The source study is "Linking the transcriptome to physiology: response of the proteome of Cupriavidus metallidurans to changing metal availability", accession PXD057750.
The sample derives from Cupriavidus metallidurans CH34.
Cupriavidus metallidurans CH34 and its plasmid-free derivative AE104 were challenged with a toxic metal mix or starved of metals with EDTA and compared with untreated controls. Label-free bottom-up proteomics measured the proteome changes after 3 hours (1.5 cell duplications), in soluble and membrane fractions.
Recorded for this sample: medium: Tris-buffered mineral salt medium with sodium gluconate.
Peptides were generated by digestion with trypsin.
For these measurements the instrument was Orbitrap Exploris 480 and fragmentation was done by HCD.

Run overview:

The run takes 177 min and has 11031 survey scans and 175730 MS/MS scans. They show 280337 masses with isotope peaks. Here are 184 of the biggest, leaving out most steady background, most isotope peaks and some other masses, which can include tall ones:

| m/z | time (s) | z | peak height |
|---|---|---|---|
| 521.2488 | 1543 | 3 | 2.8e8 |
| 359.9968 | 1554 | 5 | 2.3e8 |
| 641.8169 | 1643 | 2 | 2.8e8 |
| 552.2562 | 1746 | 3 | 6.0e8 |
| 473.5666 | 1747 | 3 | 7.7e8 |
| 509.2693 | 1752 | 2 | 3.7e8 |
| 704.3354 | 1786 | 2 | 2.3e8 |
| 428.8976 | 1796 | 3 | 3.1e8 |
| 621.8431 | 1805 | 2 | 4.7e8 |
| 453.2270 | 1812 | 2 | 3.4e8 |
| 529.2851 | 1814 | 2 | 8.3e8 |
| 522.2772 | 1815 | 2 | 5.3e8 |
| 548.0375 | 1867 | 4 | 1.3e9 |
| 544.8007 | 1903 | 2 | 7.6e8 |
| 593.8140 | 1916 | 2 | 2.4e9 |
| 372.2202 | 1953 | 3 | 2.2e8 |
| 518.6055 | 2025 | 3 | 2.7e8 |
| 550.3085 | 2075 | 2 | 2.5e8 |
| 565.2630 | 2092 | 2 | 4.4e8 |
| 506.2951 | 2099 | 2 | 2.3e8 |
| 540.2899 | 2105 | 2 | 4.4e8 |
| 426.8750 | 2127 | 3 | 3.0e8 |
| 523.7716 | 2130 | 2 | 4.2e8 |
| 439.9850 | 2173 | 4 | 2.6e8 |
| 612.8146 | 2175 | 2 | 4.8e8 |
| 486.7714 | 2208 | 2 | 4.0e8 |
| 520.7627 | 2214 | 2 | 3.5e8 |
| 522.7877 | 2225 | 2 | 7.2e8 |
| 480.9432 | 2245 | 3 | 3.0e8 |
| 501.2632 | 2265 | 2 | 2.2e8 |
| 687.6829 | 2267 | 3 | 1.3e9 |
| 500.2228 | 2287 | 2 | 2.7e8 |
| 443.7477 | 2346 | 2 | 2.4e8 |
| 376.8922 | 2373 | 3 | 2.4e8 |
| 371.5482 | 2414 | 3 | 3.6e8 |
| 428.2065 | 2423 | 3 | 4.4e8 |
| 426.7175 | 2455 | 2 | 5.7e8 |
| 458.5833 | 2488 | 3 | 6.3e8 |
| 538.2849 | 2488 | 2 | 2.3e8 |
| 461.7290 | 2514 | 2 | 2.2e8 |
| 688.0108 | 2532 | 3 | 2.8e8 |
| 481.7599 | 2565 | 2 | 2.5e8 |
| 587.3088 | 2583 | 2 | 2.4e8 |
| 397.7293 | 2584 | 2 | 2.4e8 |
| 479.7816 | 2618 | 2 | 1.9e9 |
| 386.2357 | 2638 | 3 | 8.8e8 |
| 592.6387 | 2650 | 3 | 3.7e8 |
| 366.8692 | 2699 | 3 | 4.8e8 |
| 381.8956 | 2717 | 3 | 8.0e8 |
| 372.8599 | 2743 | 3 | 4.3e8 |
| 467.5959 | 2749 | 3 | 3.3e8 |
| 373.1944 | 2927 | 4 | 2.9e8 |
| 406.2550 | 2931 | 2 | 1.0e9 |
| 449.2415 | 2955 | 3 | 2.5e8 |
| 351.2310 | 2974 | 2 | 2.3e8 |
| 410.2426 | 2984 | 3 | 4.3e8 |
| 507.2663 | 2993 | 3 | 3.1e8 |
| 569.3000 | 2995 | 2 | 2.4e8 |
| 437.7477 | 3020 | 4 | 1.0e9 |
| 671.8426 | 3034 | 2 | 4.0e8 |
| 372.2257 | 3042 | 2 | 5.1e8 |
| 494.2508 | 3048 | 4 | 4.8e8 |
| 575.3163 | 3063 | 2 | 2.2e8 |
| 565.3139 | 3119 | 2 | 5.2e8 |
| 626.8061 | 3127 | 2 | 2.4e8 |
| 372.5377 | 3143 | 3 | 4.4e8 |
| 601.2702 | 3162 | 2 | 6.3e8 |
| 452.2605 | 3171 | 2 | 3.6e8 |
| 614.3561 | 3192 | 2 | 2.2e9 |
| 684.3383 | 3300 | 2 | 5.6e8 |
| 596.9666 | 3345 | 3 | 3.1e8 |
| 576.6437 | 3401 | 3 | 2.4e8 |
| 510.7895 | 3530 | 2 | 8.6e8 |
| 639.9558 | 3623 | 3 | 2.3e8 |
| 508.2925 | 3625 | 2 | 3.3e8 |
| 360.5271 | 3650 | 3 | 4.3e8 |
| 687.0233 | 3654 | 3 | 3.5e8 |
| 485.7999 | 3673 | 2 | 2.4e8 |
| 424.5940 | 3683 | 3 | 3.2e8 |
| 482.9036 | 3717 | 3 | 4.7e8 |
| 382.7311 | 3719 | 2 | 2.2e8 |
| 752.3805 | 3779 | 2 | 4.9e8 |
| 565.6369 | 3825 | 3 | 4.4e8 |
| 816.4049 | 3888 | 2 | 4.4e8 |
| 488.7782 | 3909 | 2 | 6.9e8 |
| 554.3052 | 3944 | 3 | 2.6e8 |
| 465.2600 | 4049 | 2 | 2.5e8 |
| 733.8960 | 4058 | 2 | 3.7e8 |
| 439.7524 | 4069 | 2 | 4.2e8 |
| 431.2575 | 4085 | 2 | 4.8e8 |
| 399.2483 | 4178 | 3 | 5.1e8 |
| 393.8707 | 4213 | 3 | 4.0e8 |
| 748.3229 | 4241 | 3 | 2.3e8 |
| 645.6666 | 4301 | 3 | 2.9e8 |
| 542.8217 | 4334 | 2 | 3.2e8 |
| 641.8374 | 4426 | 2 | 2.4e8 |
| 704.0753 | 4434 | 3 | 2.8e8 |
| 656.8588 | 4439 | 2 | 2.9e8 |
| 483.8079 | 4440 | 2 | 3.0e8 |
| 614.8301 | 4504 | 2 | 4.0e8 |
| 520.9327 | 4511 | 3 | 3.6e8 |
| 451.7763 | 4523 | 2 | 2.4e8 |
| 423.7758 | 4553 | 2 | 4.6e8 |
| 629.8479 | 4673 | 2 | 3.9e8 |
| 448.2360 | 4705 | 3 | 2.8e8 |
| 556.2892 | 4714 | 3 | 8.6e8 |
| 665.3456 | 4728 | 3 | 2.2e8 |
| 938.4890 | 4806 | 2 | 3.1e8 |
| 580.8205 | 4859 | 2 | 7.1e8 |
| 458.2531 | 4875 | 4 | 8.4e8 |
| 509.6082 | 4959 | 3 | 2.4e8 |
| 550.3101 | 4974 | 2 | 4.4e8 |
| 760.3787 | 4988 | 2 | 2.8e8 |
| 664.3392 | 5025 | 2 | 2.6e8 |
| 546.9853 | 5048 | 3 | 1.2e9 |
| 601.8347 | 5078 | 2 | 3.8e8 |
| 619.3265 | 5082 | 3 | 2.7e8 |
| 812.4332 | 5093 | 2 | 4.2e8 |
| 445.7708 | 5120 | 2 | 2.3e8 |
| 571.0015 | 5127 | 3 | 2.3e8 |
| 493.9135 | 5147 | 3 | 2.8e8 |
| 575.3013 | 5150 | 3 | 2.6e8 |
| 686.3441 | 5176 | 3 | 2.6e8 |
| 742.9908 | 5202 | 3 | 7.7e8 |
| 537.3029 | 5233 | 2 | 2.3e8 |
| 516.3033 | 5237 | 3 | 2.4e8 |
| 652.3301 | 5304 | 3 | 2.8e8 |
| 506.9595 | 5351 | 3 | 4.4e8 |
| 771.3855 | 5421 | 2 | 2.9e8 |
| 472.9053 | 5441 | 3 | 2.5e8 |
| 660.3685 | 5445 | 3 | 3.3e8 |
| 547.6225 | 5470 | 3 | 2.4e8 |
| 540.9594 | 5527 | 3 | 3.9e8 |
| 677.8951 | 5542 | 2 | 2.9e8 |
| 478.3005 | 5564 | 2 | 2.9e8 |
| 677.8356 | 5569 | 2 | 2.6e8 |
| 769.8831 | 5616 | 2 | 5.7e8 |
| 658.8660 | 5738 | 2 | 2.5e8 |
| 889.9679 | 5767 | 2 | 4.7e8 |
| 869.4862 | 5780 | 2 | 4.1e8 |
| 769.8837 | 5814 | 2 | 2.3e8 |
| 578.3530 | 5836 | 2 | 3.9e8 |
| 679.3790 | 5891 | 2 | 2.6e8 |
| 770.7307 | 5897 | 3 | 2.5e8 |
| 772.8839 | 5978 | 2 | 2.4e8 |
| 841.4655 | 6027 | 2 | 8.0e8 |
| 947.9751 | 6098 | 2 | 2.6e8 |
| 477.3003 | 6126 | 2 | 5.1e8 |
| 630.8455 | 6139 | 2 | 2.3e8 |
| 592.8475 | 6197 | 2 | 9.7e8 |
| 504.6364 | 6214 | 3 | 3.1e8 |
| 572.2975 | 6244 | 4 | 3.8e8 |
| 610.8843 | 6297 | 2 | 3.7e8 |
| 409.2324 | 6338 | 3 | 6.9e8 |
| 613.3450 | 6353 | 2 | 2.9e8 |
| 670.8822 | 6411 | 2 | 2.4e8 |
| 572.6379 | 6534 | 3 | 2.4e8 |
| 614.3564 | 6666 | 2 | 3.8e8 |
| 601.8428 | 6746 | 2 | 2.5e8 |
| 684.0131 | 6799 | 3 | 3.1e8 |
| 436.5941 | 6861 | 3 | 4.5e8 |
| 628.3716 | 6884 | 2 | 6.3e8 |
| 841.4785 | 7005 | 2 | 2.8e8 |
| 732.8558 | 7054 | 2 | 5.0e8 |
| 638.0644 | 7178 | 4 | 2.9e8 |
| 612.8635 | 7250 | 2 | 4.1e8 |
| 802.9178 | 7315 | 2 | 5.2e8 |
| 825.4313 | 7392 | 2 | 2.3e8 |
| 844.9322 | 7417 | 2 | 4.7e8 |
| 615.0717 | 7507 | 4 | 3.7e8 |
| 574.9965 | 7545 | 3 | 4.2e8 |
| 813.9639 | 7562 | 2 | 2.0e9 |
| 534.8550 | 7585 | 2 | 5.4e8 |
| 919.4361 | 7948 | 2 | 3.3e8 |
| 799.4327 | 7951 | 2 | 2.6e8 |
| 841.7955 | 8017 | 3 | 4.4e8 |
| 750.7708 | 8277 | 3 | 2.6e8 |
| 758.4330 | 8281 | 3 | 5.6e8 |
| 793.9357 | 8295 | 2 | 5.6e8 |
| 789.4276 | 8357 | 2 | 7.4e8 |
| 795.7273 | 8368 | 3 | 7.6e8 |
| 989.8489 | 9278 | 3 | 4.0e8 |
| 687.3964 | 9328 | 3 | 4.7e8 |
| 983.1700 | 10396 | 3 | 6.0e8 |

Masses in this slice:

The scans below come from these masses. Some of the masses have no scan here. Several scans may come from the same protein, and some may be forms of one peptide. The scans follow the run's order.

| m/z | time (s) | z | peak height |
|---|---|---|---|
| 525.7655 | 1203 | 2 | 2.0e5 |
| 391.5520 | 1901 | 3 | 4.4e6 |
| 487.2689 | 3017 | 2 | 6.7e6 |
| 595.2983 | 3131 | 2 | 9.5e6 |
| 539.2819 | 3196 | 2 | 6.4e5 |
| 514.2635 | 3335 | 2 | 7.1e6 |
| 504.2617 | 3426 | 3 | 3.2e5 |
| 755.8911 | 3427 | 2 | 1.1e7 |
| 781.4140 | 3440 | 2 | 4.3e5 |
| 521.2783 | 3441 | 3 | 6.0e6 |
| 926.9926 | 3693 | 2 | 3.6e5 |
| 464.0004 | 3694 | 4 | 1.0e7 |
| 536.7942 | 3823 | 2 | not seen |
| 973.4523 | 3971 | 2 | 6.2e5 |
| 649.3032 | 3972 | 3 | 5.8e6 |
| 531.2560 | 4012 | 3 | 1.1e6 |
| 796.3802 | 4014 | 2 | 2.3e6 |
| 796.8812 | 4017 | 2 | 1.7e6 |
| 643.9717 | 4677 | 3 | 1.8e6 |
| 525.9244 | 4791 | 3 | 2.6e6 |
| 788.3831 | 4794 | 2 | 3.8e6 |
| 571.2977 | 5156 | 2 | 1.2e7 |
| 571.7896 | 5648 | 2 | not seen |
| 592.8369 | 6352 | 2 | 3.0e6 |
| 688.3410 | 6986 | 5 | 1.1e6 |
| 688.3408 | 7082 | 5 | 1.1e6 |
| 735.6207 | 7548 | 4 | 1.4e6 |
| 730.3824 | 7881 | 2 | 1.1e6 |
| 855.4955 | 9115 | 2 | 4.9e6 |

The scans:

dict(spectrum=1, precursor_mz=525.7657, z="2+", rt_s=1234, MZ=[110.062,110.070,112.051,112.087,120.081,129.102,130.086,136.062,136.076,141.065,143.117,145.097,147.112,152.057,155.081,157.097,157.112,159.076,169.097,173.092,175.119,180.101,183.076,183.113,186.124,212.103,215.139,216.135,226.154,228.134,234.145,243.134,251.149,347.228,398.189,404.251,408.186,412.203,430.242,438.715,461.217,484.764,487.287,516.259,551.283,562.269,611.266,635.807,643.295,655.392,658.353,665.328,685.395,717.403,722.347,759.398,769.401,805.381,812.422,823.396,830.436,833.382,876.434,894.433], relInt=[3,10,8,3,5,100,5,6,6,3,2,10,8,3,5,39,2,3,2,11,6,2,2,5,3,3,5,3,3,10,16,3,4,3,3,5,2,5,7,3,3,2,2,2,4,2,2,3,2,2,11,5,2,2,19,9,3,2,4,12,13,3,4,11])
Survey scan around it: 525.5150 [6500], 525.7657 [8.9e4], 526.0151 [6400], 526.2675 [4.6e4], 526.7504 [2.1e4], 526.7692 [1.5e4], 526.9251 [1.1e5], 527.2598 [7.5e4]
Fragment assignments: 129.10 (a(2)) | 130.09 (y(1)-NH3) | 141.07 (internal TG-H2O) | 145.10 (internal AT-CO) | 147.11 (y(1)) | 155.08 (internal AT-H2O) | 157.10 (b(2)) | 159.08 (internal TG) | 173.09 (internal AT) | 216.14 (y(2)-H2O) | 228.13 (b(3)) | 234.15 (y(2)) | 347.23 (y(3)) | 404.25 (y(4)) | 412.20 (y(8)^2) | 438.72 (y(9)-H2O^2) | 487.29 (y(5)-CH4SO) | 551.28 (y(5)) | 658.35 (y(7)-CH4SO) | 665.33 (y(6)) | 722.35 (y(7)) | 759.40 (y(8)-CH4SO) | 805.38 (y(8)-H2O) | 823.40 (y(8)) | 830.44 (y(9)-CH4SO) | 894.43 (y(9))
What it could be:
#1 GVATGNM(ox)GISK (99%)
From: Electron transfer flavoprotein-ubiquinone oxidoreductase (etfD, Q1LP94)

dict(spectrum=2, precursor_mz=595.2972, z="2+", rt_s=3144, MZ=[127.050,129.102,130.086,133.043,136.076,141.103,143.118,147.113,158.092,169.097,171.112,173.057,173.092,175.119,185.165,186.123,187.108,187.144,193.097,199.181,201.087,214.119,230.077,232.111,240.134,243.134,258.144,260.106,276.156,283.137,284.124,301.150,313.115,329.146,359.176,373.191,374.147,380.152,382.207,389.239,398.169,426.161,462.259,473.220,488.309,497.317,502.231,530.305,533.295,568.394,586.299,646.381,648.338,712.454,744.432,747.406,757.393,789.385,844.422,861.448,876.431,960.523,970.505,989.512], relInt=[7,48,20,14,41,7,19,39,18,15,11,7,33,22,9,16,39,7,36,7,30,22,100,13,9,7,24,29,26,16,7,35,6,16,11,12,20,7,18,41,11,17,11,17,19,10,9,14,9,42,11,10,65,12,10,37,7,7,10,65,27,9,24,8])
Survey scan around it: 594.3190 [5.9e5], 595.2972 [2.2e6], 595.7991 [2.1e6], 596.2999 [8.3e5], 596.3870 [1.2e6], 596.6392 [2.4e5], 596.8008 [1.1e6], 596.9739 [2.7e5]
Fragment assignments: 129.10 (y(1)-H2O) | 130.09 (y(1)-NH3) | 133.04 (immonium C(cam)) | 147.11 (y(1)) | 230.08 (b(3)) | 258.14 (y(2)-H2O) | 276.16 (y(2)) | 301.15 (a(4)) | 329.15 (b(4)) | 359.18 (internal VC(cam)V) | 373.19 (internal C(cam)VL) | 374.15 (internal NVC(cam)) | 389.24 (y(3)) | 426.16 (b(5)-NH3) | 473.22 (internal VNVC(cam)) | 488.31 (y(4)) | 502.23 (internal C(cam)VLE) | 648.34 (y(5)) | 747.41 (y(6)) | 844.42 (y(7)-NH3) | 861.45 (y(7)) | 960.52 (y(8))
What it could be:
#1 GGDVNVC(cam)VLEK (99%)
From: Electron transfer flavoprotein-ubiquinone oxidoreductase (etfD, Q1LP94)

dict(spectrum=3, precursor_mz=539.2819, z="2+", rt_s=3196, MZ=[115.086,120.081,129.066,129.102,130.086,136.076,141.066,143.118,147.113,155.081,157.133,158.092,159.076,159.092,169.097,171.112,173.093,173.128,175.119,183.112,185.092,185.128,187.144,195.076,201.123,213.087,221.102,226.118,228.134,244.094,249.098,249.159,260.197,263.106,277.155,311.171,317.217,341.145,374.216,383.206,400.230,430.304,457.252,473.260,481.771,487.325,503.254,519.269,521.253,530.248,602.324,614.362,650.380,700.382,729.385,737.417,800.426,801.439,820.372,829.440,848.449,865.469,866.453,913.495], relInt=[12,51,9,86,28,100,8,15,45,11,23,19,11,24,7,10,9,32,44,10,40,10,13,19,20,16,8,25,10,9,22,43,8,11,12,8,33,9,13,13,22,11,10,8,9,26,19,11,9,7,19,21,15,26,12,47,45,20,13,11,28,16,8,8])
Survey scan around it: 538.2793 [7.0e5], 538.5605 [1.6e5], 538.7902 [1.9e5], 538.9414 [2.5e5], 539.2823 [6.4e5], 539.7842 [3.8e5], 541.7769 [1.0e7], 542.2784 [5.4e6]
Fragment assignments: 129.10 (y(1)-H2O) | 130.09 (y(1)-NH3) | 136.08 (immonium Y) | 147.11 (y(1)) | 185.09 (a(2)) | 195.08 (b(2)-H2O) | 213.09 (b(2)) | 228.13 (internal GIG) | 260.20 (y(2)) | 317.22 (y(3)) | 341.15 (b(3)) | 430.30 (y(4)) | 473.26 (y(9)-NH3^2) | 481.77 (y(9)^2) | 487.33 (y(5)) | 650.38 (y(6)) | 737.42 (y(7)) | 848.45 (y(8)-NH3) | 865.47 (y(8))
What it could be:
#1 DPQSYGIGLK (99%)
From: Electron transfer flavoprotein-ubiquinone oxidoreductase (etfD, Q1LP94)
Apparently also in the isolation window: YLADTIPGAR [z=2] - 175.12 (y(1)) | 277.16 (b(2)) | 400.23 (y(4)) | 614.36 (y(6)) | 729.39 (y(7)) | 800.43 (y(8))

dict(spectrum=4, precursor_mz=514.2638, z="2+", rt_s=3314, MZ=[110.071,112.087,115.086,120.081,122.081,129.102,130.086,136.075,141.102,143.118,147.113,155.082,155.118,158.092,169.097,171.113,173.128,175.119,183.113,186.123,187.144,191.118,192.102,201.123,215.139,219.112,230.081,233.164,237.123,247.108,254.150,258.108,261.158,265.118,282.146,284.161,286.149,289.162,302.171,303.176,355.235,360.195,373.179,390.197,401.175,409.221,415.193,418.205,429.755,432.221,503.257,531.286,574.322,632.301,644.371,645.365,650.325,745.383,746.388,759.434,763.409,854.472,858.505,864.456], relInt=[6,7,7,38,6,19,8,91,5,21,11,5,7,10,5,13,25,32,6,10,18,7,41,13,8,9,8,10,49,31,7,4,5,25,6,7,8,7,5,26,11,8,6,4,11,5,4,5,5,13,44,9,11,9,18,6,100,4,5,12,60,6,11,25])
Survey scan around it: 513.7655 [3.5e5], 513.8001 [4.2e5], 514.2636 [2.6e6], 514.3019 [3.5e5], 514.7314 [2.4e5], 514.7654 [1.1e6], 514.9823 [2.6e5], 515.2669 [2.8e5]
Fragment assignments: 112.09 (immonium R-NH3) | 120.08 (immonium F) | 136.08 (immonium Y) | 158.09 (y(1)-NH3) | 175.12 (y(1)) | 187.14 (internal TI-CO) | 191.12 (internal FA-CO) | 215.14 (internal TI) | 219.11 (internal FA) | 233.16 (internal IF-CO) | 237.12 (a(2)) | 247.11 (b(2)-H2O) | 258.11 (internal AEG) | 261.16 (internal IF) | 265.12 (b(2)) | 286.15 (y(3)-NH3) | 303.18 (y(3)) | 360.20 (b(3)-H2O) | 415.19 (y(4)-NH3) | 432.22 (y(4)) | 503.26 (y(5)) | 650.33 (y(6)) | 746.39 (y(7)-NH3) | 763.41 (y(7)) | 864.46 (y(8))
What it could be:
#1 YTIFAEGAR (99%)
From: Electron transfer flavoprotein-ubiquinone oxidoreductase (etfD, Q1LP94)

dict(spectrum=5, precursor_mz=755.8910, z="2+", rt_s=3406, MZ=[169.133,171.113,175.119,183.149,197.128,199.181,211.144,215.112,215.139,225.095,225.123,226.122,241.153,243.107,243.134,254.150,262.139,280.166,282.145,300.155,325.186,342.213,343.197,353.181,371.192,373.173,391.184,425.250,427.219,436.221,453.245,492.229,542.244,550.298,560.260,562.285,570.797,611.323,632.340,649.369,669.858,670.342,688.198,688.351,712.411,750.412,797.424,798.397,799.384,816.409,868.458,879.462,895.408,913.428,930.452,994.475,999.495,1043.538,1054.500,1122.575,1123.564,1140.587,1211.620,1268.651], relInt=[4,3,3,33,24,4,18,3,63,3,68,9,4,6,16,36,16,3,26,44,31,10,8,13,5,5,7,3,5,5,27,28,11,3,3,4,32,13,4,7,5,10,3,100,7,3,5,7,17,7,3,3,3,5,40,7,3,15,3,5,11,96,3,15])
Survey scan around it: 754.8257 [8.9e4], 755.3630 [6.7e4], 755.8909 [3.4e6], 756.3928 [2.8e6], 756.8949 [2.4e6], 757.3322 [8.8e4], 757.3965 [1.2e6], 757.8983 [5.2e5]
Fragment assignments: 169.13 (internal PV-CO) | 171.11 (internal LG) | 183.15 (internal PL-CO) | 197.13 (internal PV) | 211.14 (internal PL) | 215.11 (internal NQ-CO) | 215.14 (a(2)) | 225.12 (b(2)-H2O) | 243.11 (internal NQ) | 243.13 (b(2)) | 262.14 (y(2)) | 282.15 (b(3)-H2O) | 300.16 (b(3)) | 325.19 (internal PLN) | 343.20 (a(4)) | 353.18 (b(4)-H2O) | 371.19 (b(4)) | 373.17 (y(3)-H2O) | 391.18 (y(3)) | 427.22 (internal PVTE) | 453.25 (internal PLNQ) | 492.23 (y(4)) | 542.24 (internal PVTED) | 550.30 (internal PLNQP) | 562.29 (y(10)-NH3^2) | 570.80 (y(10)^2) | 649.37 (internal PLNQPV) | 670.34 (y(6)-H2O) | 688.35 (y(6)) | 798.40 (y(7)-H2O) | 799.38 (y(7)-NH3) | 816.41 (y(7)) | 913.43 (y(8)-NH3) | 930.45 (y(8)) | 1043.54 (y(9)) | 1122.58 (y(10)-H2O) | 1123.56 (y(10)-NH3) | 1140.59 (y(10)) | 1211.62 (y(11)) | 1268.65 (y(12))
What it could be:
#1 ELGAPLNQPVTEDK (99%)
From: Electron transfer flavoprotein-ubiquinone oxidoreductase (etfD, Q1LP94)

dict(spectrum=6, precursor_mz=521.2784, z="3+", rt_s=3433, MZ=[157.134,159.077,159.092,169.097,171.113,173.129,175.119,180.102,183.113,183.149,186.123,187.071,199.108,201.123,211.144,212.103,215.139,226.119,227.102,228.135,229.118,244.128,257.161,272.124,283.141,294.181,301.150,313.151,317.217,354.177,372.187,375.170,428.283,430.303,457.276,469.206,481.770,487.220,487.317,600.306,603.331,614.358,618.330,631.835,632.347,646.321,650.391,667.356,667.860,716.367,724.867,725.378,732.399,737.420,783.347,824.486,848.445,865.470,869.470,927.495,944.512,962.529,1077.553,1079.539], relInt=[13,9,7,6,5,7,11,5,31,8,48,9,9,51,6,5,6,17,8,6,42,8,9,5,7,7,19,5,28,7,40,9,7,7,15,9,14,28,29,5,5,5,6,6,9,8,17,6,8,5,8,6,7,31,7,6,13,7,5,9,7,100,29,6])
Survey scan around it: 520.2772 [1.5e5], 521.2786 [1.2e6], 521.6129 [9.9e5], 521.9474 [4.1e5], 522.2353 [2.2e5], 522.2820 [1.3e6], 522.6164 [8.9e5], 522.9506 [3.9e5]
Against scan 3, the neutral mass is about 484.26 Da heavier. Shared peaks include scan 3's y(3), y(4), y(5), y(6), y(7), y(8) and y(9)^2.
Fragment assignments: 159.08 (internal DA-CO) | 171.11 (internal GI) | 186.12 (internal GK) | 187.07 (internal DA) | 201.12 (a(2)) | 226.12 (internal PQ) | 228.14 (internal GIG) | 229.12 (b(2)) | 244.13 (internal KD) | 257.16 (internal AGK) | 301.15 (internal GKD) | 313.15 (internal PQS) | 317.22 (y(3)) | 372.19 (internal DAGK) | 430.30 (y(4)) | 481.77 (y(9)^2) | 487.32 (y(5)) | 600.31 (b(6)) | 603.33 (y(11)^2) | 631.84 (y(12)^2) | 646.32 (internal PQSYGI) | 650.39 (y(6)) | 667.36 (y(13)^2) | 667.86 (y(13)^2 iso1) | 716.37 (y(14)-NH3^2) | 724.87 (y(14)^2) | 737.42 (y(7)) | 848.45 (y(8)-NH3) | 865.47 (y(8)) | 944.51 (y(9)-H2O) | 962.53 (y(9)) | 1077.55 (y(10))
What it could be:
#1 LDAGKDPQSYGIGLK (99%)
From: Electron transfer flavoprotein-ubiquinone oxidoreductase (etfD, Q1LP94)

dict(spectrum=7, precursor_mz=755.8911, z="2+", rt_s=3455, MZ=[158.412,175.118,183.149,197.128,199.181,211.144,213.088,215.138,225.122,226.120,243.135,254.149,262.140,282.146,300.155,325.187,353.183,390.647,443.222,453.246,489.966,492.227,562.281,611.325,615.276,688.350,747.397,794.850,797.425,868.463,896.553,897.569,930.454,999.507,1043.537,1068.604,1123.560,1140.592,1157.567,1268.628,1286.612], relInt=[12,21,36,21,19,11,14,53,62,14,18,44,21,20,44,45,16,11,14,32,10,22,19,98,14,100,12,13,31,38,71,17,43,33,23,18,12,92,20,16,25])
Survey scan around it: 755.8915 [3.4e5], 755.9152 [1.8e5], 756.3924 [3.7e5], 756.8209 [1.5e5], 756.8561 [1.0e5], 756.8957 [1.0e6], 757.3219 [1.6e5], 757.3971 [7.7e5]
Same precursor as scan 5. The peaks in common include that scan's b(2), b(3), y(2), y(4), y(6), y(8), y(9) and y(10).
Fragment assignments: 183.15 (internal PL-CO) | 197.13 (internal PV) | 211.14 (internal PL) | 215.14 (a(2)) | 225.12 (b(2)-H2O) | 226.12 (internal QP) | 243.14 (b(2)) | 262.14 (y(2)) | 282.15 (b(3)-H2O) | 300.16 (b(3)) | 325.19 (internal PLN) | 353.18 (b(4)-H2O) | 453.25 (internal PLNQ) | 492.23 (y(4)) | 562.28 (y(10)-NH3^2) | 688.35 (y(6)) | 930.45 (y(8)) | 1043.54 (y(9)) | 1123.56 (y(10)-NH3) | 1140.59 (y(10))
What it could be:
#1 ELGAPLNQPVTEDK (99%)
From: Electron transfer flavoprotein-ubiquinone oxidoreductase (etfD, Q1LP94)

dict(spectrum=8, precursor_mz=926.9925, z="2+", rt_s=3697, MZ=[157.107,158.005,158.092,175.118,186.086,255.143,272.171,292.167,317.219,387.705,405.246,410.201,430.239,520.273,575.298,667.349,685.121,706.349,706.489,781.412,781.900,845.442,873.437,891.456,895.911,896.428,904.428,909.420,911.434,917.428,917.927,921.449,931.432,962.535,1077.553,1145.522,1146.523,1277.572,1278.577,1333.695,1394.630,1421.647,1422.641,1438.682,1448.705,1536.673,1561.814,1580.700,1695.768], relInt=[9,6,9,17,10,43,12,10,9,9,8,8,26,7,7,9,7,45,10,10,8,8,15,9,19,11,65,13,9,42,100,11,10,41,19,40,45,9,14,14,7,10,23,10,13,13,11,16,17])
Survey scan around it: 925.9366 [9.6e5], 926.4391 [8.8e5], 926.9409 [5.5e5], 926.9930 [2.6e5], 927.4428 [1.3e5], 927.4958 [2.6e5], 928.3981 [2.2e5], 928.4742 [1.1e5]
Compared with scan 6, the neutral mass is about 291.16 Da heavier. Shared peaks include that scan's y(3), y(9), y(10) and y(13)^2. Moved by the same mass: scan 6's b(2) to 520.27 (b(4) here), b(6) to 891.46 (b(8) here).
Fragment assignments: 292.17 (b(2)) | 317.22 (y(3)) | 405.25 (b(3)) | 520.27 (b(4)) | 667.35 (y(13)^2) | 781.41 (y(15)^2) | 845.44 (b(16)-NH3^2) | 873.44 (b(8)-H2O) | 891.46 (b(8)) | 962.54 (y(9)) | 1077.55 (y(10)) | 1333.70 (y(13)) | 1561.81 (y(15))
What it could be:
#1 YKLDAGKDPQSYGIGLK (90%)
From: Electron transfer flavoprotein-ubiquinone oxidoreductase (etfD, Q1LP94)

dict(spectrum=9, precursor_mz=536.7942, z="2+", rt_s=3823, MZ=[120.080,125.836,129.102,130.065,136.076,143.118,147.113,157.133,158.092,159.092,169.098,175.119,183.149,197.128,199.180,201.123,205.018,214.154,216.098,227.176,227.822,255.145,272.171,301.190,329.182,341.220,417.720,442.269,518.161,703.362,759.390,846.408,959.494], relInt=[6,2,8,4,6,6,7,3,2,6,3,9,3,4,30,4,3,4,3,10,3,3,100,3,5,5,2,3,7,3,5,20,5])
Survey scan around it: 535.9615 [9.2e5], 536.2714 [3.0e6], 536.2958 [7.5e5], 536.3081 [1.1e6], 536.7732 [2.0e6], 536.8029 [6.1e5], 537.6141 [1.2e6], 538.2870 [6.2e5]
Fragment assignments: 158.09 (y(1)-NH3) | 175.12 (y(1)) | 199.18 (a(2)) | 201.12 (internal LS) | 216.10 (internal SGA) | 227.18 (b(2)) | 255.15 (y(2)-NH3) | 272.17 (y(2)) | 329.18 (internal LSGA) | 442.27 (b(5)) | 759.39 (y(7)) | 846.41 (y(8)) | 959.49 (y(9))
What it could be:
#1 ILSGAIMDPR (99%)
From: Electron transfer flavoprotein-ubiquinone oxidoreductase (etfD, Q1LP94)

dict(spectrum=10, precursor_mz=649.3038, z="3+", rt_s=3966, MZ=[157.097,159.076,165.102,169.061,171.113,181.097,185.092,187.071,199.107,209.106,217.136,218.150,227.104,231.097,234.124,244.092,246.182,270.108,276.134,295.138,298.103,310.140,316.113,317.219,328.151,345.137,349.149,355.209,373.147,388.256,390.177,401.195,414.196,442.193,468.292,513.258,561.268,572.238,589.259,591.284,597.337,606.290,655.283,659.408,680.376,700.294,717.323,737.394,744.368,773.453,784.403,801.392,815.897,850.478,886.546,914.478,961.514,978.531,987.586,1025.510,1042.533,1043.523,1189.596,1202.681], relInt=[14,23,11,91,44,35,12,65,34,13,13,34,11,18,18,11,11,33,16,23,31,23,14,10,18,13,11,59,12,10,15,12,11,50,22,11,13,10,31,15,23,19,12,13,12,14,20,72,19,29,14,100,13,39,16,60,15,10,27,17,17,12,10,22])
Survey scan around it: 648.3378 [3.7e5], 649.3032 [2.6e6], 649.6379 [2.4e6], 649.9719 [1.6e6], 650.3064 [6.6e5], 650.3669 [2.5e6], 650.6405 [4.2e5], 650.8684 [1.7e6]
Fragment assignments: 159.08 (a(2)) | 169.06 (b(2)-H2O) | 171.11 (internal LG) | 181.10 (internal PT-H2O) | 187.07 (b(2)) | 199.11 (internal PT) | 218.15 (y(2)) | 227.10 (internal EP) | 231.10 (internal TE) | 244.09 (internal EN) | 276.13 (internal FQ) | 298.10 (b(3)-H2O) | 310.14 (internal EPT-H2O) | 316.11 (b(3)) | 328.15 (internal EPT) | 345.14 (internal TEN) | 355.21 (y(3)) | 390.18 (internal NFQ) | 401.20 (y(7)^2) | 442.19 (internal PTEN) | 468.29 (y(4)) | 513.26 (y(9)-NH3^2) | 589.26 (internal PTENF) | 597.34 (y(5)) | 606.29 (y(16)^3) | 680.38 (y(6)-CH4SO) | 717.32 (internal PTENFQ) | 737.39 (y(7)-CH4SO) | 744.37 (y(6)) | 801.39 (y(7)) | 815.90 (y(14)^2) | 850.48 (y(8)-CH4SO) | 914.48 (y(8)) | 978.53 (y(9)-CH4SO) | 1025.51 (y(9)-NH3) | 1042.53 (y(9)) | 1189.60 (y(10))
What it could be:
#1 EGEPTENFQLGM(ox)ELHAK (99%)
From: Electron transfer flavoprotein-ubiquinone oxidoreductase (etfD, Q1LP94)

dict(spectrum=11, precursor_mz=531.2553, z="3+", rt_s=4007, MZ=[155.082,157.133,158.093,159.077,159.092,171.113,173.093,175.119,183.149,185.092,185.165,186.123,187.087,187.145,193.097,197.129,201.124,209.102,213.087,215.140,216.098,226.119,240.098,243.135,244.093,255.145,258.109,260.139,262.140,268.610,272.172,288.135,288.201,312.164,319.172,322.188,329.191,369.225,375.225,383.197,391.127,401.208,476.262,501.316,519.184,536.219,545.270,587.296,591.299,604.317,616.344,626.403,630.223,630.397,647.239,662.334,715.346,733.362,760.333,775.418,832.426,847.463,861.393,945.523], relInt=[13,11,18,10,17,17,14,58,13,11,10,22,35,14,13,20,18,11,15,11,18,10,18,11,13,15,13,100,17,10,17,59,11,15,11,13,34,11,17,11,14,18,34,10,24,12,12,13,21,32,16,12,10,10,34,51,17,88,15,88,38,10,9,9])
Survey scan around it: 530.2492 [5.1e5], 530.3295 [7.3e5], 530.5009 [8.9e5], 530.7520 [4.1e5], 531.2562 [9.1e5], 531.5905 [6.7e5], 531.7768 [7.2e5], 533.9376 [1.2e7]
Fragment assignments: 158.09 (y(1)-NH3) | 175.12 (y(1)) | 255.15 (y(2)-NH3) | 272.17 (y(2)) | 312.16 (y(3)-NH3) | 329.19 (y(3)) | 391.13 (b(3)) | 476.26 (y(4)) | 519.18 (b(4)) | 587.30 (y(5)-NH3) | 604.32 (y(5)) | 630.22 (b(5)-NH3) | 647.24 (b(5)) | 715.35 (y(6)-H2O) | 733.36 (y(6)) | 760.33 (b(6)) | 832.43 (y(7)) | 945.52 (y(8))
What it could be:
#1 M(ox)DQQQLVEQFGPR (99%)
From: Electron transfer flavoprotein-ubiquinone oxidoreductase (etfD, Q1LP94)
Apparently also in the isolation window: TWLASEIDK [z=2] - 262.14 (y(2)) | 288.14 (b(2)) | 375.23 (y(3)) | 591.30 (y(5)) | 662.33 (y(6)) | 775.42 (y(7))

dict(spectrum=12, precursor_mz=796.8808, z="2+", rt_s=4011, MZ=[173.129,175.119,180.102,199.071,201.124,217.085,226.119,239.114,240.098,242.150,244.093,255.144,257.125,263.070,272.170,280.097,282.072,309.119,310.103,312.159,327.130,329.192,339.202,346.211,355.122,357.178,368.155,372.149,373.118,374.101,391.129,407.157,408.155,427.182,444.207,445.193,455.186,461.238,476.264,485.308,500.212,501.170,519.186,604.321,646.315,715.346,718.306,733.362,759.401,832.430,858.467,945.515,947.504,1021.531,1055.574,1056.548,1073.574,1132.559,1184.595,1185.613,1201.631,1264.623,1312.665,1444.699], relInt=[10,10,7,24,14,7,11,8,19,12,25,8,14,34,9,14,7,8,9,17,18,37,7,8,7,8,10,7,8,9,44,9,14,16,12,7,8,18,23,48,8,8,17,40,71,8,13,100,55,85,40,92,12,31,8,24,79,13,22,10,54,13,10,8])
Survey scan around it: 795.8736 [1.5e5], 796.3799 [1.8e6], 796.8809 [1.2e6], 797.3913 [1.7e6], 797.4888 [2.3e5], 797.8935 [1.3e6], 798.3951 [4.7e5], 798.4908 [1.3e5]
Fragment assignments: 175.12 (y(1)) | 199.07 (b(2)-CH4SO) | 242.15 (internal QL) | 244.09 (internal DQ) | 255.14 (y(2)-NH3) | 257.13 (internal QQ) | 263.07 (b(2)) | 272.17 (y(2)) | 327.13 (b(3)-CH4SO) | 329.19 (y(3)) | 357.18 (internal VEQ) | 372.15 (internal DQQ) | 373.12 (b(3)-H2O) | 374.10 (b(3)-NH3) | 391.13 (b(3)) | 455.19 (b(4)-CH4SO) | 476.26 (y(4)) | 500.21 (internal DQQQ) | 501.17 (b(4)-H2O) | 519.19 (b(4)) | 604.32 (y(5)) | 715.35 (y(6)-H2O) | 733.36 (y(6)) | 832.43 (y(7)) | 945.52 (y(8)) | 1056.55 (y(9)-NH3) | 1073.57 (y(9)) | 1184.60 (y(10)-NH3) | 1201.63 (y(10)) | 1312.67 (y(11)-NH3)
What it could be:
#1 M(ox)DQQQLVEQFGPR at M+1 (99%)
From: Electron transfer flavoprotein-ubiquinone oxidoreductase (etfD, Q1LP94)

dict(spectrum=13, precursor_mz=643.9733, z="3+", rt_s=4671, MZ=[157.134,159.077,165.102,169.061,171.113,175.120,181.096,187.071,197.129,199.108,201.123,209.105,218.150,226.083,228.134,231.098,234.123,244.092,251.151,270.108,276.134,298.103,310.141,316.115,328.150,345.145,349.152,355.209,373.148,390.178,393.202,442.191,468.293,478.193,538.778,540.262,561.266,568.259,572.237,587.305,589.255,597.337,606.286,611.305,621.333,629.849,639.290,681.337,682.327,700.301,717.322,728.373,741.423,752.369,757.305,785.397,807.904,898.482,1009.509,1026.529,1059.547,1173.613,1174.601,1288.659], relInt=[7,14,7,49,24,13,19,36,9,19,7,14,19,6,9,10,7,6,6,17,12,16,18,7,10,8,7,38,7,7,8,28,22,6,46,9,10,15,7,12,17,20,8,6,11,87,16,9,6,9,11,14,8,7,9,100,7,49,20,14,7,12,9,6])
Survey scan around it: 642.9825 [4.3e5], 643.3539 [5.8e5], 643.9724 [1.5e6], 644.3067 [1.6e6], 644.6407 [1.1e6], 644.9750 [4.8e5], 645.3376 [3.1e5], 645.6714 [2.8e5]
Compared with scan 10, the neutral mass is about 15.99 Da lighter. Shared peaks include that scan's b(2), b(3), y(2), y(3), y(4) and y(5). Moved by the same mass, divided by the ion's charge: that scan's y(6) to 728.37, y(7) to 785.40, y(7)^2 to 393.20, y(8) to 898.48, y(9) to 1026.53.
Fragment assignments: 159.08 (a(2)) | 169.06 (b(2)-H2O) | 171.11 (internal LG) | 181.10 (internal PT-H2O) | 187.07 (b(2)) | 199.11 (internal PT) | 201.12 (y(2)-NH3) | 209.11 (internal HA) | 218.15 (y(2)) | 226.08 (internal EN-H2O) | 231.10 (internal TE) | 244.09 (internal EN) | 251.15 (internal LH) | 276.13 (internal FQ) | 298.10 (b(3)-H2O) | 310.14 (internal EPT-H2O) | 316.12 (b(3)) | 328.15 (internal EPT) | 355.21 (y(3)) | 390.18 (internal NFQ) | 393.20 (y(7)^2) | 442.19 (internal PTEN) | 468.29 (y(4)) | 587.31 (y(10)^2) | 597.34 (y(5)) | 717.32 (internal PTENFQ) | 728.37 (y(6)) | 757.31 (b(7)) | 785.40 (y(7)) | 807.90 (y(14)^2) | 898.48 (y(8)) | 1009.51 (y(9)-NH3) | 1026.53 (y(9)) | 1173.61 (y(10))
What it could be:
#1 EGEPTENFQLGMELHAK (99%)
From: Electron transfer flavoprotein-ubiquinone oxidoreductase (etfD, Q1LP94)

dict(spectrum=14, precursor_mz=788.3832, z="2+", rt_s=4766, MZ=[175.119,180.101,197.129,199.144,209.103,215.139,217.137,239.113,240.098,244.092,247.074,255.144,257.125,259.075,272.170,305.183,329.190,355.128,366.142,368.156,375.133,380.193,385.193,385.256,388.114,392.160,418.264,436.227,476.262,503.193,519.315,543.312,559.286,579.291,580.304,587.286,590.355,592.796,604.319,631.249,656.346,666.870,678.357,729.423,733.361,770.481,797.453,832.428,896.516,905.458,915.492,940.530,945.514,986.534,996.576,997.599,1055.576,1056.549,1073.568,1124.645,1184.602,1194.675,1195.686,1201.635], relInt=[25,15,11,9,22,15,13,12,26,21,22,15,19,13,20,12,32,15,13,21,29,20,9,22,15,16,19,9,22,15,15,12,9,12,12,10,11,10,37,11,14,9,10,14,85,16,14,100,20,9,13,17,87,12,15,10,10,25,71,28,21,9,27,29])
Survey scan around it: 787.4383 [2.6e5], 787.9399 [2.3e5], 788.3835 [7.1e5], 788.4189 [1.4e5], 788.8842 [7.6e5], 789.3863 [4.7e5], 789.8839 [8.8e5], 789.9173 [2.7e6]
Relative to scan 11, this peptide measures about 15.99 Da lighter. The peaks in common include scan 11's y(1), y(2), y(3), y(4), y(5), y(6), y(7) and y(8). Moved by the same mass: that scan's b(3) to 375.13, b(4) to 503.19, b(5) to 631.25.
Fragment assignments: 175.12 (y(1)) | 244.09 (internal DQ) | 247.07 (b(2)) | 255.14 (y(2)-NH3) | 257.13 (internal QQ) | 272.17 (y(2)) | 329.19 (y(3)) | 375.13 (b(3)) | 476.26 (y(4)) | 503.19 (b(4)) | 604.32 (y(5)) | 631.25 (b(5)) | 656.35 (y(11)-H2O^2) | 733.36 (y(6)) | 832.43 (y(7)) | 945.51 (y(8)) | 1056.55 (y(9)-NH3) | 1073.57 (y(9)) | 1184.60 (y(10)-NH3) | 1201.64 (y(10))
What it could be:
#1 MDQQQLVEQFGPR (99%)
From: Electron transfer flavoprotein-ubiquinone oxidoreductase (etfD, Q1LP94)

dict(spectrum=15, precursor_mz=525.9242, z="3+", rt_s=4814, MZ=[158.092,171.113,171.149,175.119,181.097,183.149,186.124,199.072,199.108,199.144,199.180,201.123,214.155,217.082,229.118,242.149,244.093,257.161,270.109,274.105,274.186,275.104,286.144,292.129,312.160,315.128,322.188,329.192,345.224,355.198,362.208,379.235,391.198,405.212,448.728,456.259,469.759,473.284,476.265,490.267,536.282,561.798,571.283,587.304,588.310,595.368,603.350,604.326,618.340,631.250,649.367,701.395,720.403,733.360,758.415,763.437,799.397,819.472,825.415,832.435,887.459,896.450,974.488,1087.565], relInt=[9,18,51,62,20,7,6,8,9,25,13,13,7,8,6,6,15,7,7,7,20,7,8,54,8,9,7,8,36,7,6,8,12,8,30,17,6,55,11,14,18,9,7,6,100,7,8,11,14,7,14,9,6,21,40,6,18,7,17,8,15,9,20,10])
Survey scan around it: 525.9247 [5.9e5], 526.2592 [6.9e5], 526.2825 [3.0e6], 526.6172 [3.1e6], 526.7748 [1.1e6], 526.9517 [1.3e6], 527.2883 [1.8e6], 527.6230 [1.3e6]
The same neutral mass as scan 14, at another charge. Recurring here: that scan's b(5), y(1), y(3), y(4), y(5), y(6) and y(7).
Fragment assignments: 158.09 (y(1)-NH3) | 175.12 (y(1)) | 329.19 (y(3)) | 476.27 (y(4)) | 587.30 (y(5)-NH3) | 604.33 (y(5)) | 631.25 (b(5)) | 733.36 (y(6)) | 832.44 (y(7))
What it could be:
#1 MDQQQLVEQFGPR (90%)
From: Electron transfer flavoprotein-ubiquinone oxidoreductase (etfD, Q1LP94)

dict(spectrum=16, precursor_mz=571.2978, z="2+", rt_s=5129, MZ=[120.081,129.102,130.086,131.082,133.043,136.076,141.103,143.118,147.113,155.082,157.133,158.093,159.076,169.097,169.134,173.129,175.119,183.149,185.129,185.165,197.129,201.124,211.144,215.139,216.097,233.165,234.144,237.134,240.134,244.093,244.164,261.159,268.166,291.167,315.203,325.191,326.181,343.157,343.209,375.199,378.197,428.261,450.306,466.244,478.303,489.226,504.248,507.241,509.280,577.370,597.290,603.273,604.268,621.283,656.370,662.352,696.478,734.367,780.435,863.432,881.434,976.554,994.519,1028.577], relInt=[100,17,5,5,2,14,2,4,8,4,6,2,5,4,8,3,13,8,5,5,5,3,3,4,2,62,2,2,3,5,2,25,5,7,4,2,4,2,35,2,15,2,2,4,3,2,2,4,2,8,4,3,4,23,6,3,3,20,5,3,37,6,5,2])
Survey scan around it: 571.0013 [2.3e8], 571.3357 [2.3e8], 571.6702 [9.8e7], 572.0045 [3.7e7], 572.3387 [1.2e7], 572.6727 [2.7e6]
Fragment assignments: 120.08 (immonium F) | 129.10 (y(1)-H2O) | 130.09 (y(1)-NH3) | 147.11 (y(1)) | 216.10 (internal NE-CO) | 233.17 (a(2)) | 234.14 (y(2)) | 244.09 (internal NE) | 261.16 (b(2)) | 291.17 (y(3)) | 375.20 (internal FLN) | 378.20 (y(4)) | 489.23 (y(5)-H2O) | 504.25 (internal FLNE) | 507.24 (y(5)) | 603.27 (y(6)-H2O) | 621.28 (y(6)) | 734.37 (y(7)) | 863.43 (y(8)-H2O) | 881.43 (y(8)) | 994.52 (y(9))
What it could be:
#1 FLFLNESGSK (99%)
From: Electron transfer flavoprotein-ubiquinone oxidoreductase (etfD, Q1LP94)
Apparently also in the isolation window: SAPIGPIVPVSAIGHPAK [z=3] - 159.08 (b(2)) | 315.20 (y(3)) | 509.28 (y(5)) | 780.44 (y(8)) | 976.55 (y(10))

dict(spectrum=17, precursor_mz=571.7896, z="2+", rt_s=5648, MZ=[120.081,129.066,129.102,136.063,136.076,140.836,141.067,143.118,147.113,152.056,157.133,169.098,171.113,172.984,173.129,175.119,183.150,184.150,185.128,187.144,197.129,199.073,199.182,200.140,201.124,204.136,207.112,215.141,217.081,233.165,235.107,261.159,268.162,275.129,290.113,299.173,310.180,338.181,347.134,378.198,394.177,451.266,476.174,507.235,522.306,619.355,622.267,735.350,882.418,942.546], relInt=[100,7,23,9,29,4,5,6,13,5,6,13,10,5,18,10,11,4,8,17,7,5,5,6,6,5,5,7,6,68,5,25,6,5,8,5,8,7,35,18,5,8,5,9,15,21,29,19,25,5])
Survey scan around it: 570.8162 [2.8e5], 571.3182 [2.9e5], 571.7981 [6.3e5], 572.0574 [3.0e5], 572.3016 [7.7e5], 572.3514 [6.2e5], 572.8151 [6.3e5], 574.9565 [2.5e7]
Relative to scan 16, this peptide measures about 0.98 Da heavier. Shared peaks include scan 16's b(2), y(1), y(4) and y(5). Moved by the same mass: that scan's y(6) to 622.27, y(7) to 735.35, y(8) to 882.42.
Fragment assignments: 120.08 (immonium F) | 129.10 (y(1)-H2O) | 147.11 (y(1)) | 199.07 (internal ES-H2O) | 217.08 (internal ES) | 233.17 (a(2)) | 261.16 (b(2)) | 378.20 (y(4)) | 507.24 (y(5)) | 622.27 (y(6)) | 735.35 (y(7)) | 882.42 (y(8))
What it could be:
#1 FLFLN(deam)ESGSK (98%)
From: Electron transfer flavoprotein-ubiquinone oxidoreductase (etfD, Q1LP94)

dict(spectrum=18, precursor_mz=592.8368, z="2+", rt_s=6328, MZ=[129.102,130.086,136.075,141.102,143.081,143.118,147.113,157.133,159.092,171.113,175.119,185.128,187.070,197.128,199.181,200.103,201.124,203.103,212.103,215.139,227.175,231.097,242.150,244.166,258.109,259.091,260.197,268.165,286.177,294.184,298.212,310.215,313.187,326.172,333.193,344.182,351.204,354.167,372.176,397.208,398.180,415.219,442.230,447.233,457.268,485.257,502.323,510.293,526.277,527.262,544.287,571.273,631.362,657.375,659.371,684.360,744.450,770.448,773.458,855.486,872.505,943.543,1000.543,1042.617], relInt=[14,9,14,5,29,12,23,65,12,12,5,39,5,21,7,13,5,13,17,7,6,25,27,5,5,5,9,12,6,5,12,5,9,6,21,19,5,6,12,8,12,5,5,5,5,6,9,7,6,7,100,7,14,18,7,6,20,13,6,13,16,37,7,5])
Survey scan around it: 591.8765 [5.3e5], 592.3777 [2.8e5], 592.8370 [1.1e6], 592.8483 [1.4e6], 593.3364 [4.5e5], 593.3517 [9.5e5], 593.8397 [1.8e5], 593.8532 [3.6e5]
Fragment assignments: 129.10 (y(1)-H2O) | 130.09 (y(1)-NH3) | 147.11 (y(1)) | 157.13 (a(2)) | 159.09 (immonium W) | 185.13 (b(2)) | 197.13 (internal LT-H2O) | 199.18 (internal LI-CO) | 203.10 (internal TE-CO) | 212.10 (internal PN) | 215.14 (internal LT) | 227.18 (internal LI) | 231.10 (internal TE) | 268.17 (b(3)-H2O) | 286.18 (b(3)) | 326.17 (internal LTE-H2O) | 333.19 (y(2)) | 344.18 (internal LTE) | 397.21 (b(4)-H2O) | 398.18 (internal PNW) | 415.22 (b(4)) | 447.23 (y(3)) | 457.27 (internal LTEL) | 510.29 (b(5)-H2O) | 526.28 (y(4)-H2O) | 527.26 (y(4)-NH3) | 544.29 (y(4)) | 657.38 (y(5)) | 770.45 (y(6)) | 1000.54 (y(8))
What it could be:
#1 ALTELIPNWK (99%)
From: Electron transfer flavoprotein-ubiquinone oxidoreductase (etfD, Q1LP94)
Apparently also in the isolation window: AAVAQIEELLK [z=2] - 143.08 (b(2)) | 242.15 (b(3)) | 260.20 (y(2)) | 313.19 (b(4)) | 502.32 (y(4)) | 631.36 (y(5)) | 744.45 (y(6)) | 872.51 (y(7)) | 943.54 (y(8)) | 1042.62 (y(9))

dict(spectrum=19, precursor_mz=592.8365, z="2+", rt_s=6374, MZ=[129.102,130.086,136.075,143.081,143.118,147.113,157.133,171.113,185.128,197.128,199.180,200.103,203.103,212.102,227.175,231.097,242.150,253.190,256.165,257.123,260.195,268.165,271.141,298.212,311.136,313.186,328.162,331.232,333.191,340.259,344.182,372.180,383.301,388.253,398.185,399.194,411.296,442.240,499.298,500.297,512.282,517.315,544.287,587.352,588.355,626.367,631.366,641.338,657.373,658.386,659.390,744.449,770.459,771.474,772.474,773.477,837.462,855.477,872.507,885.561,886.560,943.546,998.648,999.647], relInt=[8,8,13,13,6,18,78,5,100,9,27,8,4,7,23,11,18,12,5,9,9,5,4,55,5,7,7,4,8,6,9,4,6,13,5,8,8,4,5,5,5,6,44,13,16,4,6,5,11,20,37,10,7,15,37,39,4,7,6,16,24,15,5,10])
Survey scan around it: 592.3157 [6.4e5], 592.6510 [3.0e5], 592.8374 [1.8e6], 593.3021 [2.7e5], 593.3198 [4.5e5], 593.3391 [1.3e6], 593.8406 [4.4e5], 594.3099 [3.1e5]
The same precursor as scan 18. The peaks in common include scan 18's b(2), y(1), y(2), y(4), y(5) and y(6).
Fragment assignments: 129.10 (y(1)-H2O) | 130.09 (y(1)-NH3) | 147.11 (y(1)) | 157.13 (a(2)) | 185.13 (b(2)) | 268.17 (b(3)-H2O) | 333.19 (y(2)) | 344.18 (internal LTE) | 544.29 (y(4)) | 657.37 (y(5)) | 770.46 (y(6))
What it could be:
#1 ALTELIPNWK (99%)
From: Electron transfer flavoprotein-ubiquinone oxidoreductase (etfD, Q1LP94)
Apparently also in the isolation window: ALLLLAAQGAIK [z=2] - 260.20 (y(2)) | 298.21 (b(3)) | 331.23 (y(3)) | 388.25 (y(4)) | 411.30 (b(4)) | 587.35 (y(6)) | 658.39 (y(7)) | 771.47 (y(8))

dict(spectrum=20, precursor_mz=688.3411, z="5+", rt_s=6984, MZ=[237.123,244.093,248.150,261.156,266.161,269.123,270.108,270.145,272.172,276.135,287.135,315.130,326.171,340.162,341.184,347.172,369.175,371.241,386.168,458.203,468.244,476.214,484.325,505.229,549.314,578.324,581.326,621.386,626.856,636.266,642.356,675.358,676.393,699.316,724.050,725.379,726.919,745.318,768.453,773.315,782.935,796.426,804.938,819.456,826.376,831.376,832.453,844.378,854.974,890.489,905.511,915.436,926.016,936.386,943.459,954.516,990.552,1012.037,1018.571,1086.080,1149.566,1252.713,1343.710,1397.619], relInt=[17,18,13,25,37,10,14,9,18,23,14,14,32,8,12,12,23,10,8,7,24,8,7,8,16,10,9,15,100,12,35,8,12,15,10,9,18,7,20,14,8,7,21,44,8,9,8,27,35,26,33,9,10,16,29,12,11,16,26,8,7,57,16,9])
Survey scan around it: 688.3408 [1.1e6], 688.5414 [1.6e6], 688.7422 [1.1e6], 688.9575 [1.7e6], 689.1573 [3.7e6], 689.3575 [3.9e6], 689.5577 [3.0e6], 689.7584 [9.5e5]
Fragment assignments: 248.15 (b(2)-H2O) | 261.16 (y(2)) | 266.16 (b(2)) | 270.15 (internal PAT) | 326.17 (internal PLD) | 505.23 (y(4)) | 549.31 (b(11)^2) | 636.27 (y(5)) | 642.36 (b(12)^2) | 699.32 (y(12)^2) | 773.32 (y(6)) | 796.43 (b(15)-NH3^2) | 804.94 (b(15)^2) | 831.38 (y(14)^2) | 936.39 (y(7)) | 1012.04 (b(19)-H2O^2) | 1397.62 (y(12))
What it could be:
#1 HKPGLVVHTAGWPLDPATYGGSFLYHMEDNK (90%)
From: Electron transfer flavoprotein-ubiquinone oxidoreductase (etfD, Q1LP94)

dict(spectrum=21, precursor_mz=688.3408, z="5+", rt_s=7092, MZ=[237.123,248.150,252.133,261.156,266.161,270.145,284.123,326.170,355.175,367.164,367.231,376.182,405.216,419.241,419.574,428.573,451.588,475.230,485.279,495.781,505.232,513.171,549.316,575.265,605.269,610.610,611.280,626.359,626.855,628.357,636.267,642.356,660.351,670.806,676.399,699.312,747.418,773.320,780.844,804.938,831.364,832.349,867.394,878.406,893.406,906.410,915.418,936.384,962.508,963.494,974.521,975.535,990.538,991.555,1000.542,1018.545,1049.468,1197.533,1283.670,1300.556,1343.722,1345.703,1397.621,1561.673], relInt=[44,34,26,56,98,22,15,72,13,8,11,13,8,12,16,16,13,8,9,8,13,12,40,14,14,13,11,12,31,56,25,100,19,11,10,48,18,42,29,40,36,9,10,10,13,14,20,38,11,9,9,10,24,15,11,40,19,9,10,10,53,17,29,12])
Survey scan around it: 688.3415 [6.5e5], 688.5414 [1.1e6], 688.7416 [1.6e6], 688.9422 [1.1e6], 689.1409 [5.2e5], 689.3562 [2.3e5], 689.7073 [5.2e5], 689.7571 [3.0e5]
Same precursor as scan 20, but 2 min later. The peaks in common include scan 20's y(2), y(4), y(5), y(6), y(7), y(12), y(12)^2 and y(14)^2.
Fragment assignments: 248.15 (b(2)-H2O) | 252.13 (internal PAT-H2O) | 261.16 (y(2)) | 266.16 (b(2)) | 270.15 (internal PAT) | 284.12 (internal DPA) | 326.17 (internal PLD) | 367.23 (internal PGLV) | 376.18 (y(3)) | 405.22 (internal GSFL) | 428.57 (b(12)^3) | 485.28 (b(9)^2) | 505.23 (y(4)) | 549.32 (b(11)^2) | 610.61 (y(16)^3) | 636.27 (y(5)) | 642.36 (b(12)^2) | 670.81 (y(11)^2) | 699.31 (y(12)^2) | 747.42 (b(14)^2) | 773.32 (y(6)) | 780.84 (y(13)^2) | 804.94 (b(15)^2) | 831.36 (y(14)^2) | 906.41 (y(16)-H2O^2) | 915.42 (y(16)^2) | 936.38 (y(7)) | 1049.47 (y(8)) | 1397.62 (y(12))
What it could be:
#1 HKPGLVVHTAGWPLDPATYGGSFLYHMEDNK (99%)
From: Electron transfer flavoprotein-ubiquinone oxidoreductase (etfD, Q1LP94)

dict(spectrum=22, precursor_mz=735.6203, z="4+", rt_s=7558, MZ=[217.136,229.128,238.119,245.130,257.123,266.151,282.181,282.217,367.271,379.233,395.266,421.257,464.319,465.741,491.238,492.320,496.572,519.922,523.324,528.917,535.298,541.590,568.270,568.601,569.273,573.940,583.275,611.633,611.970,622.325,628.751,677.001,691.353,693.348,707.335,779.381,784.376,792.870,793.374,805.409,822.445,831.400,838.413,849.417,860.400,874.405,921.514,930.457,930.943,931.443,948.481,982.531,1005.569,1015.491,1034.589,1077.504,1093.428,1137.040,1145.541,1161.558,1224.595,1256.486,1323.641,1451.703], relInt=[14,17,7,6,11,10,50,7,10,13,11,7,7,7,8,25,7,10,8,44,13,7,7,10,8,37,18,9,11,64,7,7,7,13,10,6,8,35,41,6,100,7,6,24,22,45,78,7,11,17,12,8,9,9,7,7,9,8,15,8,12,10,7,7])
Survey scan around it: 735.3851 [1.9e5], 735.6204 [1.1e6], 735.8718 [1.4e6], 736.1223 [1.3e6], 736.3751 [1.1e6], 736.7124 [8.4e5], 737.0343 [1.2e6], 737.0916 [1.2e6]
Fragment assignments: 238.12 (b(3)-H2O) | 266.15 (internal PPA) | 282.18 (internal PAL) | 379.23 (internal PPAL) | 395.27 (internal PALL) | 421.26 (y(3)) | 492.32 (internal PPALL) | 535.30 (y(4)) | 622.33 (y(5)) | 822.45 (y(7)) | 921.51 (y(8)) | 1034.59 (y(9)) | 1145.54 (y(19)^2)
What it could be:
#1 GTPPALLPEC(cam)FHNHGNYIVSLSNFVR (90%)
From: Electron transfer flavoprotein-ubiquinone oxidoreductase (etfD, Q1LP94)

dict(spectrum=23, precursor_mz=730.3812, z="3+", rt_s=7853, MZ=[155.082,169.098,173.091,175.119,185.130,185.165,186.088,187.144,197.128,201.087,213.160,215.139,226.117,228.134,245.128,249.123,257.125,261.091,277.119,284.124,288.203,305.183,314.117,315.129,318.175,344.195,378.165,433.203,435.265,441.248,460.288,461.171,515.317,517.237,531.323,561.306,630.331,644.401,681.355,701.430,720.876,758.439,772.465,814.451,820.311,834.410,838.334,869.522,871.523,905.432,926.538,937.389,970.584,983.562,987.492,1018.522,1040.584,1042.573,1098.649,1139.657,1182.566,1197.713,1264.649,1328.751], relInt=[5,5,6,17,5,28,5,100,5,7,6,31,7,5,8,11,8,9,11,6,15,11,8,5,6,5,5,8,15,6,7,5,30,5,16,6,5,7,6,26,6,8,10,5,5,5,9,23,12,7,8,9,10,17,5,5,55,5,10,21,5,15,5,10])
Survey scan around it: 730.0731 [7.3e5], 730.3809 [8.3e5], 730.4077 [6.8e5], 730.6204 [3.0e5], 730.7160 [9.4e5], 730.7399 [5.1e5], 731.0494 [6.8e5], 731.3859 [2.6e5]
Fragment assignments: 173.09 (a(2)) | 175.12 (y(1)) | 201.09 (b(2)) | 226.12 (internal GPA) | 288.20 (y(2)) | 314.12 (b(3)-H2O) | 378.17 (internal YDV) | 435.27 (y(9)^2) | 460.29 (y(4)) | 461.17 (b(4)) | 531.32 (y(5)) | 644.40 (y(6)) | 701.43 (y(7)) | 772.47 (y(8)) | 820.31 (b(7)-H2O) | 838.33 (b(7)) | 869.52 (y(9)) | 926.54 (y(10)) | 937.39 (b(8)) | 983.56 (y(11)) | 1040.58 (y(12)) | 1139.66 (y(13))
What it could be:
#1 EAMEYDVVIVGGGPAGLATAIR (99%)
From: Electron transfer flavoprotein-ubiquinone oxidoreductase (etfD, Q1LP94)

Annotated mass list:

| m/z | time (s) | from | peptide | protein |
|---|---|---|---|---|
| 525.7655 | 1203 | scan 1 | GVATGNM(ox)GISK | etfD |
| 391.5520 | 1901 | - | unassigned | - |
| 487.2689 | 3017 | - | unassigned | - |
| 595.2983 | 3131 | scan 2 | GGDVNVC(cam)VLEK | etfD |
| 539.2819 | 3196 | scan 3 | DPQSYGIGLK | etfD |
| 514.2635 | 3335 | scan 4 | YTIFAEGAR | etfD |
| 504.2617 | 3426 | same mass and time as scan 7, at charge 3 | ELGAPLNQPVTEDK | etfD |
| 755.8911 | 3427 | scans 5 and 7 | ELGAPLNQPVTEDK | etfD |
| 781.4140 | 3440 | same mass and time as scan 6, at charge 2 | LDAGKDPQSYGIGLK | etfD |
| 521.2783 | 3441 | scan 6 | LDAGKDPQSYGIGLK | etfD |
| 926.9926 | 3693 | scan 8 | YKLDAGKDPQSYGIGLK | etfD |
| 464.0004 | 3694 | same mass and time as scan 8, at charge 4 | YKLDAGKDPQSYGIGLK | etfD |
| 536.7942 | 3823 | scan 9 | ILSGAIMDPR | etfD |
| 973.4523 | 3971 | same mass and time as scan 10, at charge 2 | EGEPTENFQLGM(ox)ELHAK | etfD |
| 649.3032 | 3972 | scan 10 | EGEPTENFQLGM(ox)ELHAK | etfD |
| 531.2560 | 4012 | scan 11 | M(ox)DQQQLVEQFGPR | etfD |
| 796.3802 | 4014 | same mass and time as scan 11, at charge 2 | M(ox)DQQQLVEQFGPR | etfD |
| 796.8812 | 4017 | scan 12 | M(ox)DQQQLVEQFGPR at M+1 | etfD |
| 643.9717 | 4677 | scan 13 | EGEPTENFQLGMELHAK | etfD |
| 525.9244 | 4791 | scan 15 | MDQQQLVEQFGPR | etfD |
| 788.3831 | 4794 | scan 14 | MDQQQLVEQFGPR | etfD |
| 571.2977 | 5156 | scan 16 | FLFLNESGSK | etfD |
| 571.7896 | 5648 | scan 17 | FLFLN(deam)ESGSK | etfD |
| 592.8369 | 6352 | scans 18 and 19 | ALTELIPNWK | etfD |
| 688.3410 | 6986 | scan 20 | HKPGLVVHTAGWPLDPATYGGSFLYHMEDNK | etfD |
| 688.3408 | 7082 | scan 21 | HKPGLVVHTAGWPLDPATYGGSFLYHMEDNK | etfD |
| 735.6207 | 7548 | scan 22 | GTPPALLPEC(cam)FHNHGNYIVSLSNFVR | etfD |
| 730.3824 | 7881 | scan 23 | EAMEYDVVIVGGGPAGLATAIR | etfD |
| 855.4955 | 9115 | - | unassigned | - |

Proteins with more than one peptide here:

- Scans 1, 2, 3, 4, 5, 6, 7, 8, 9, 10, 11, 12, 13, 14, 15, 16, 17, 18, 19, 20, 21, 22 and 23: 15 peptides of Electron transfer flavoprotein-ubiquinone oxidoreductase (etfD, Q1LP94). These scans cover residues 1-35, 44-54, 62-131, 163-199, 210-226 and 236-266 of its 561 residues.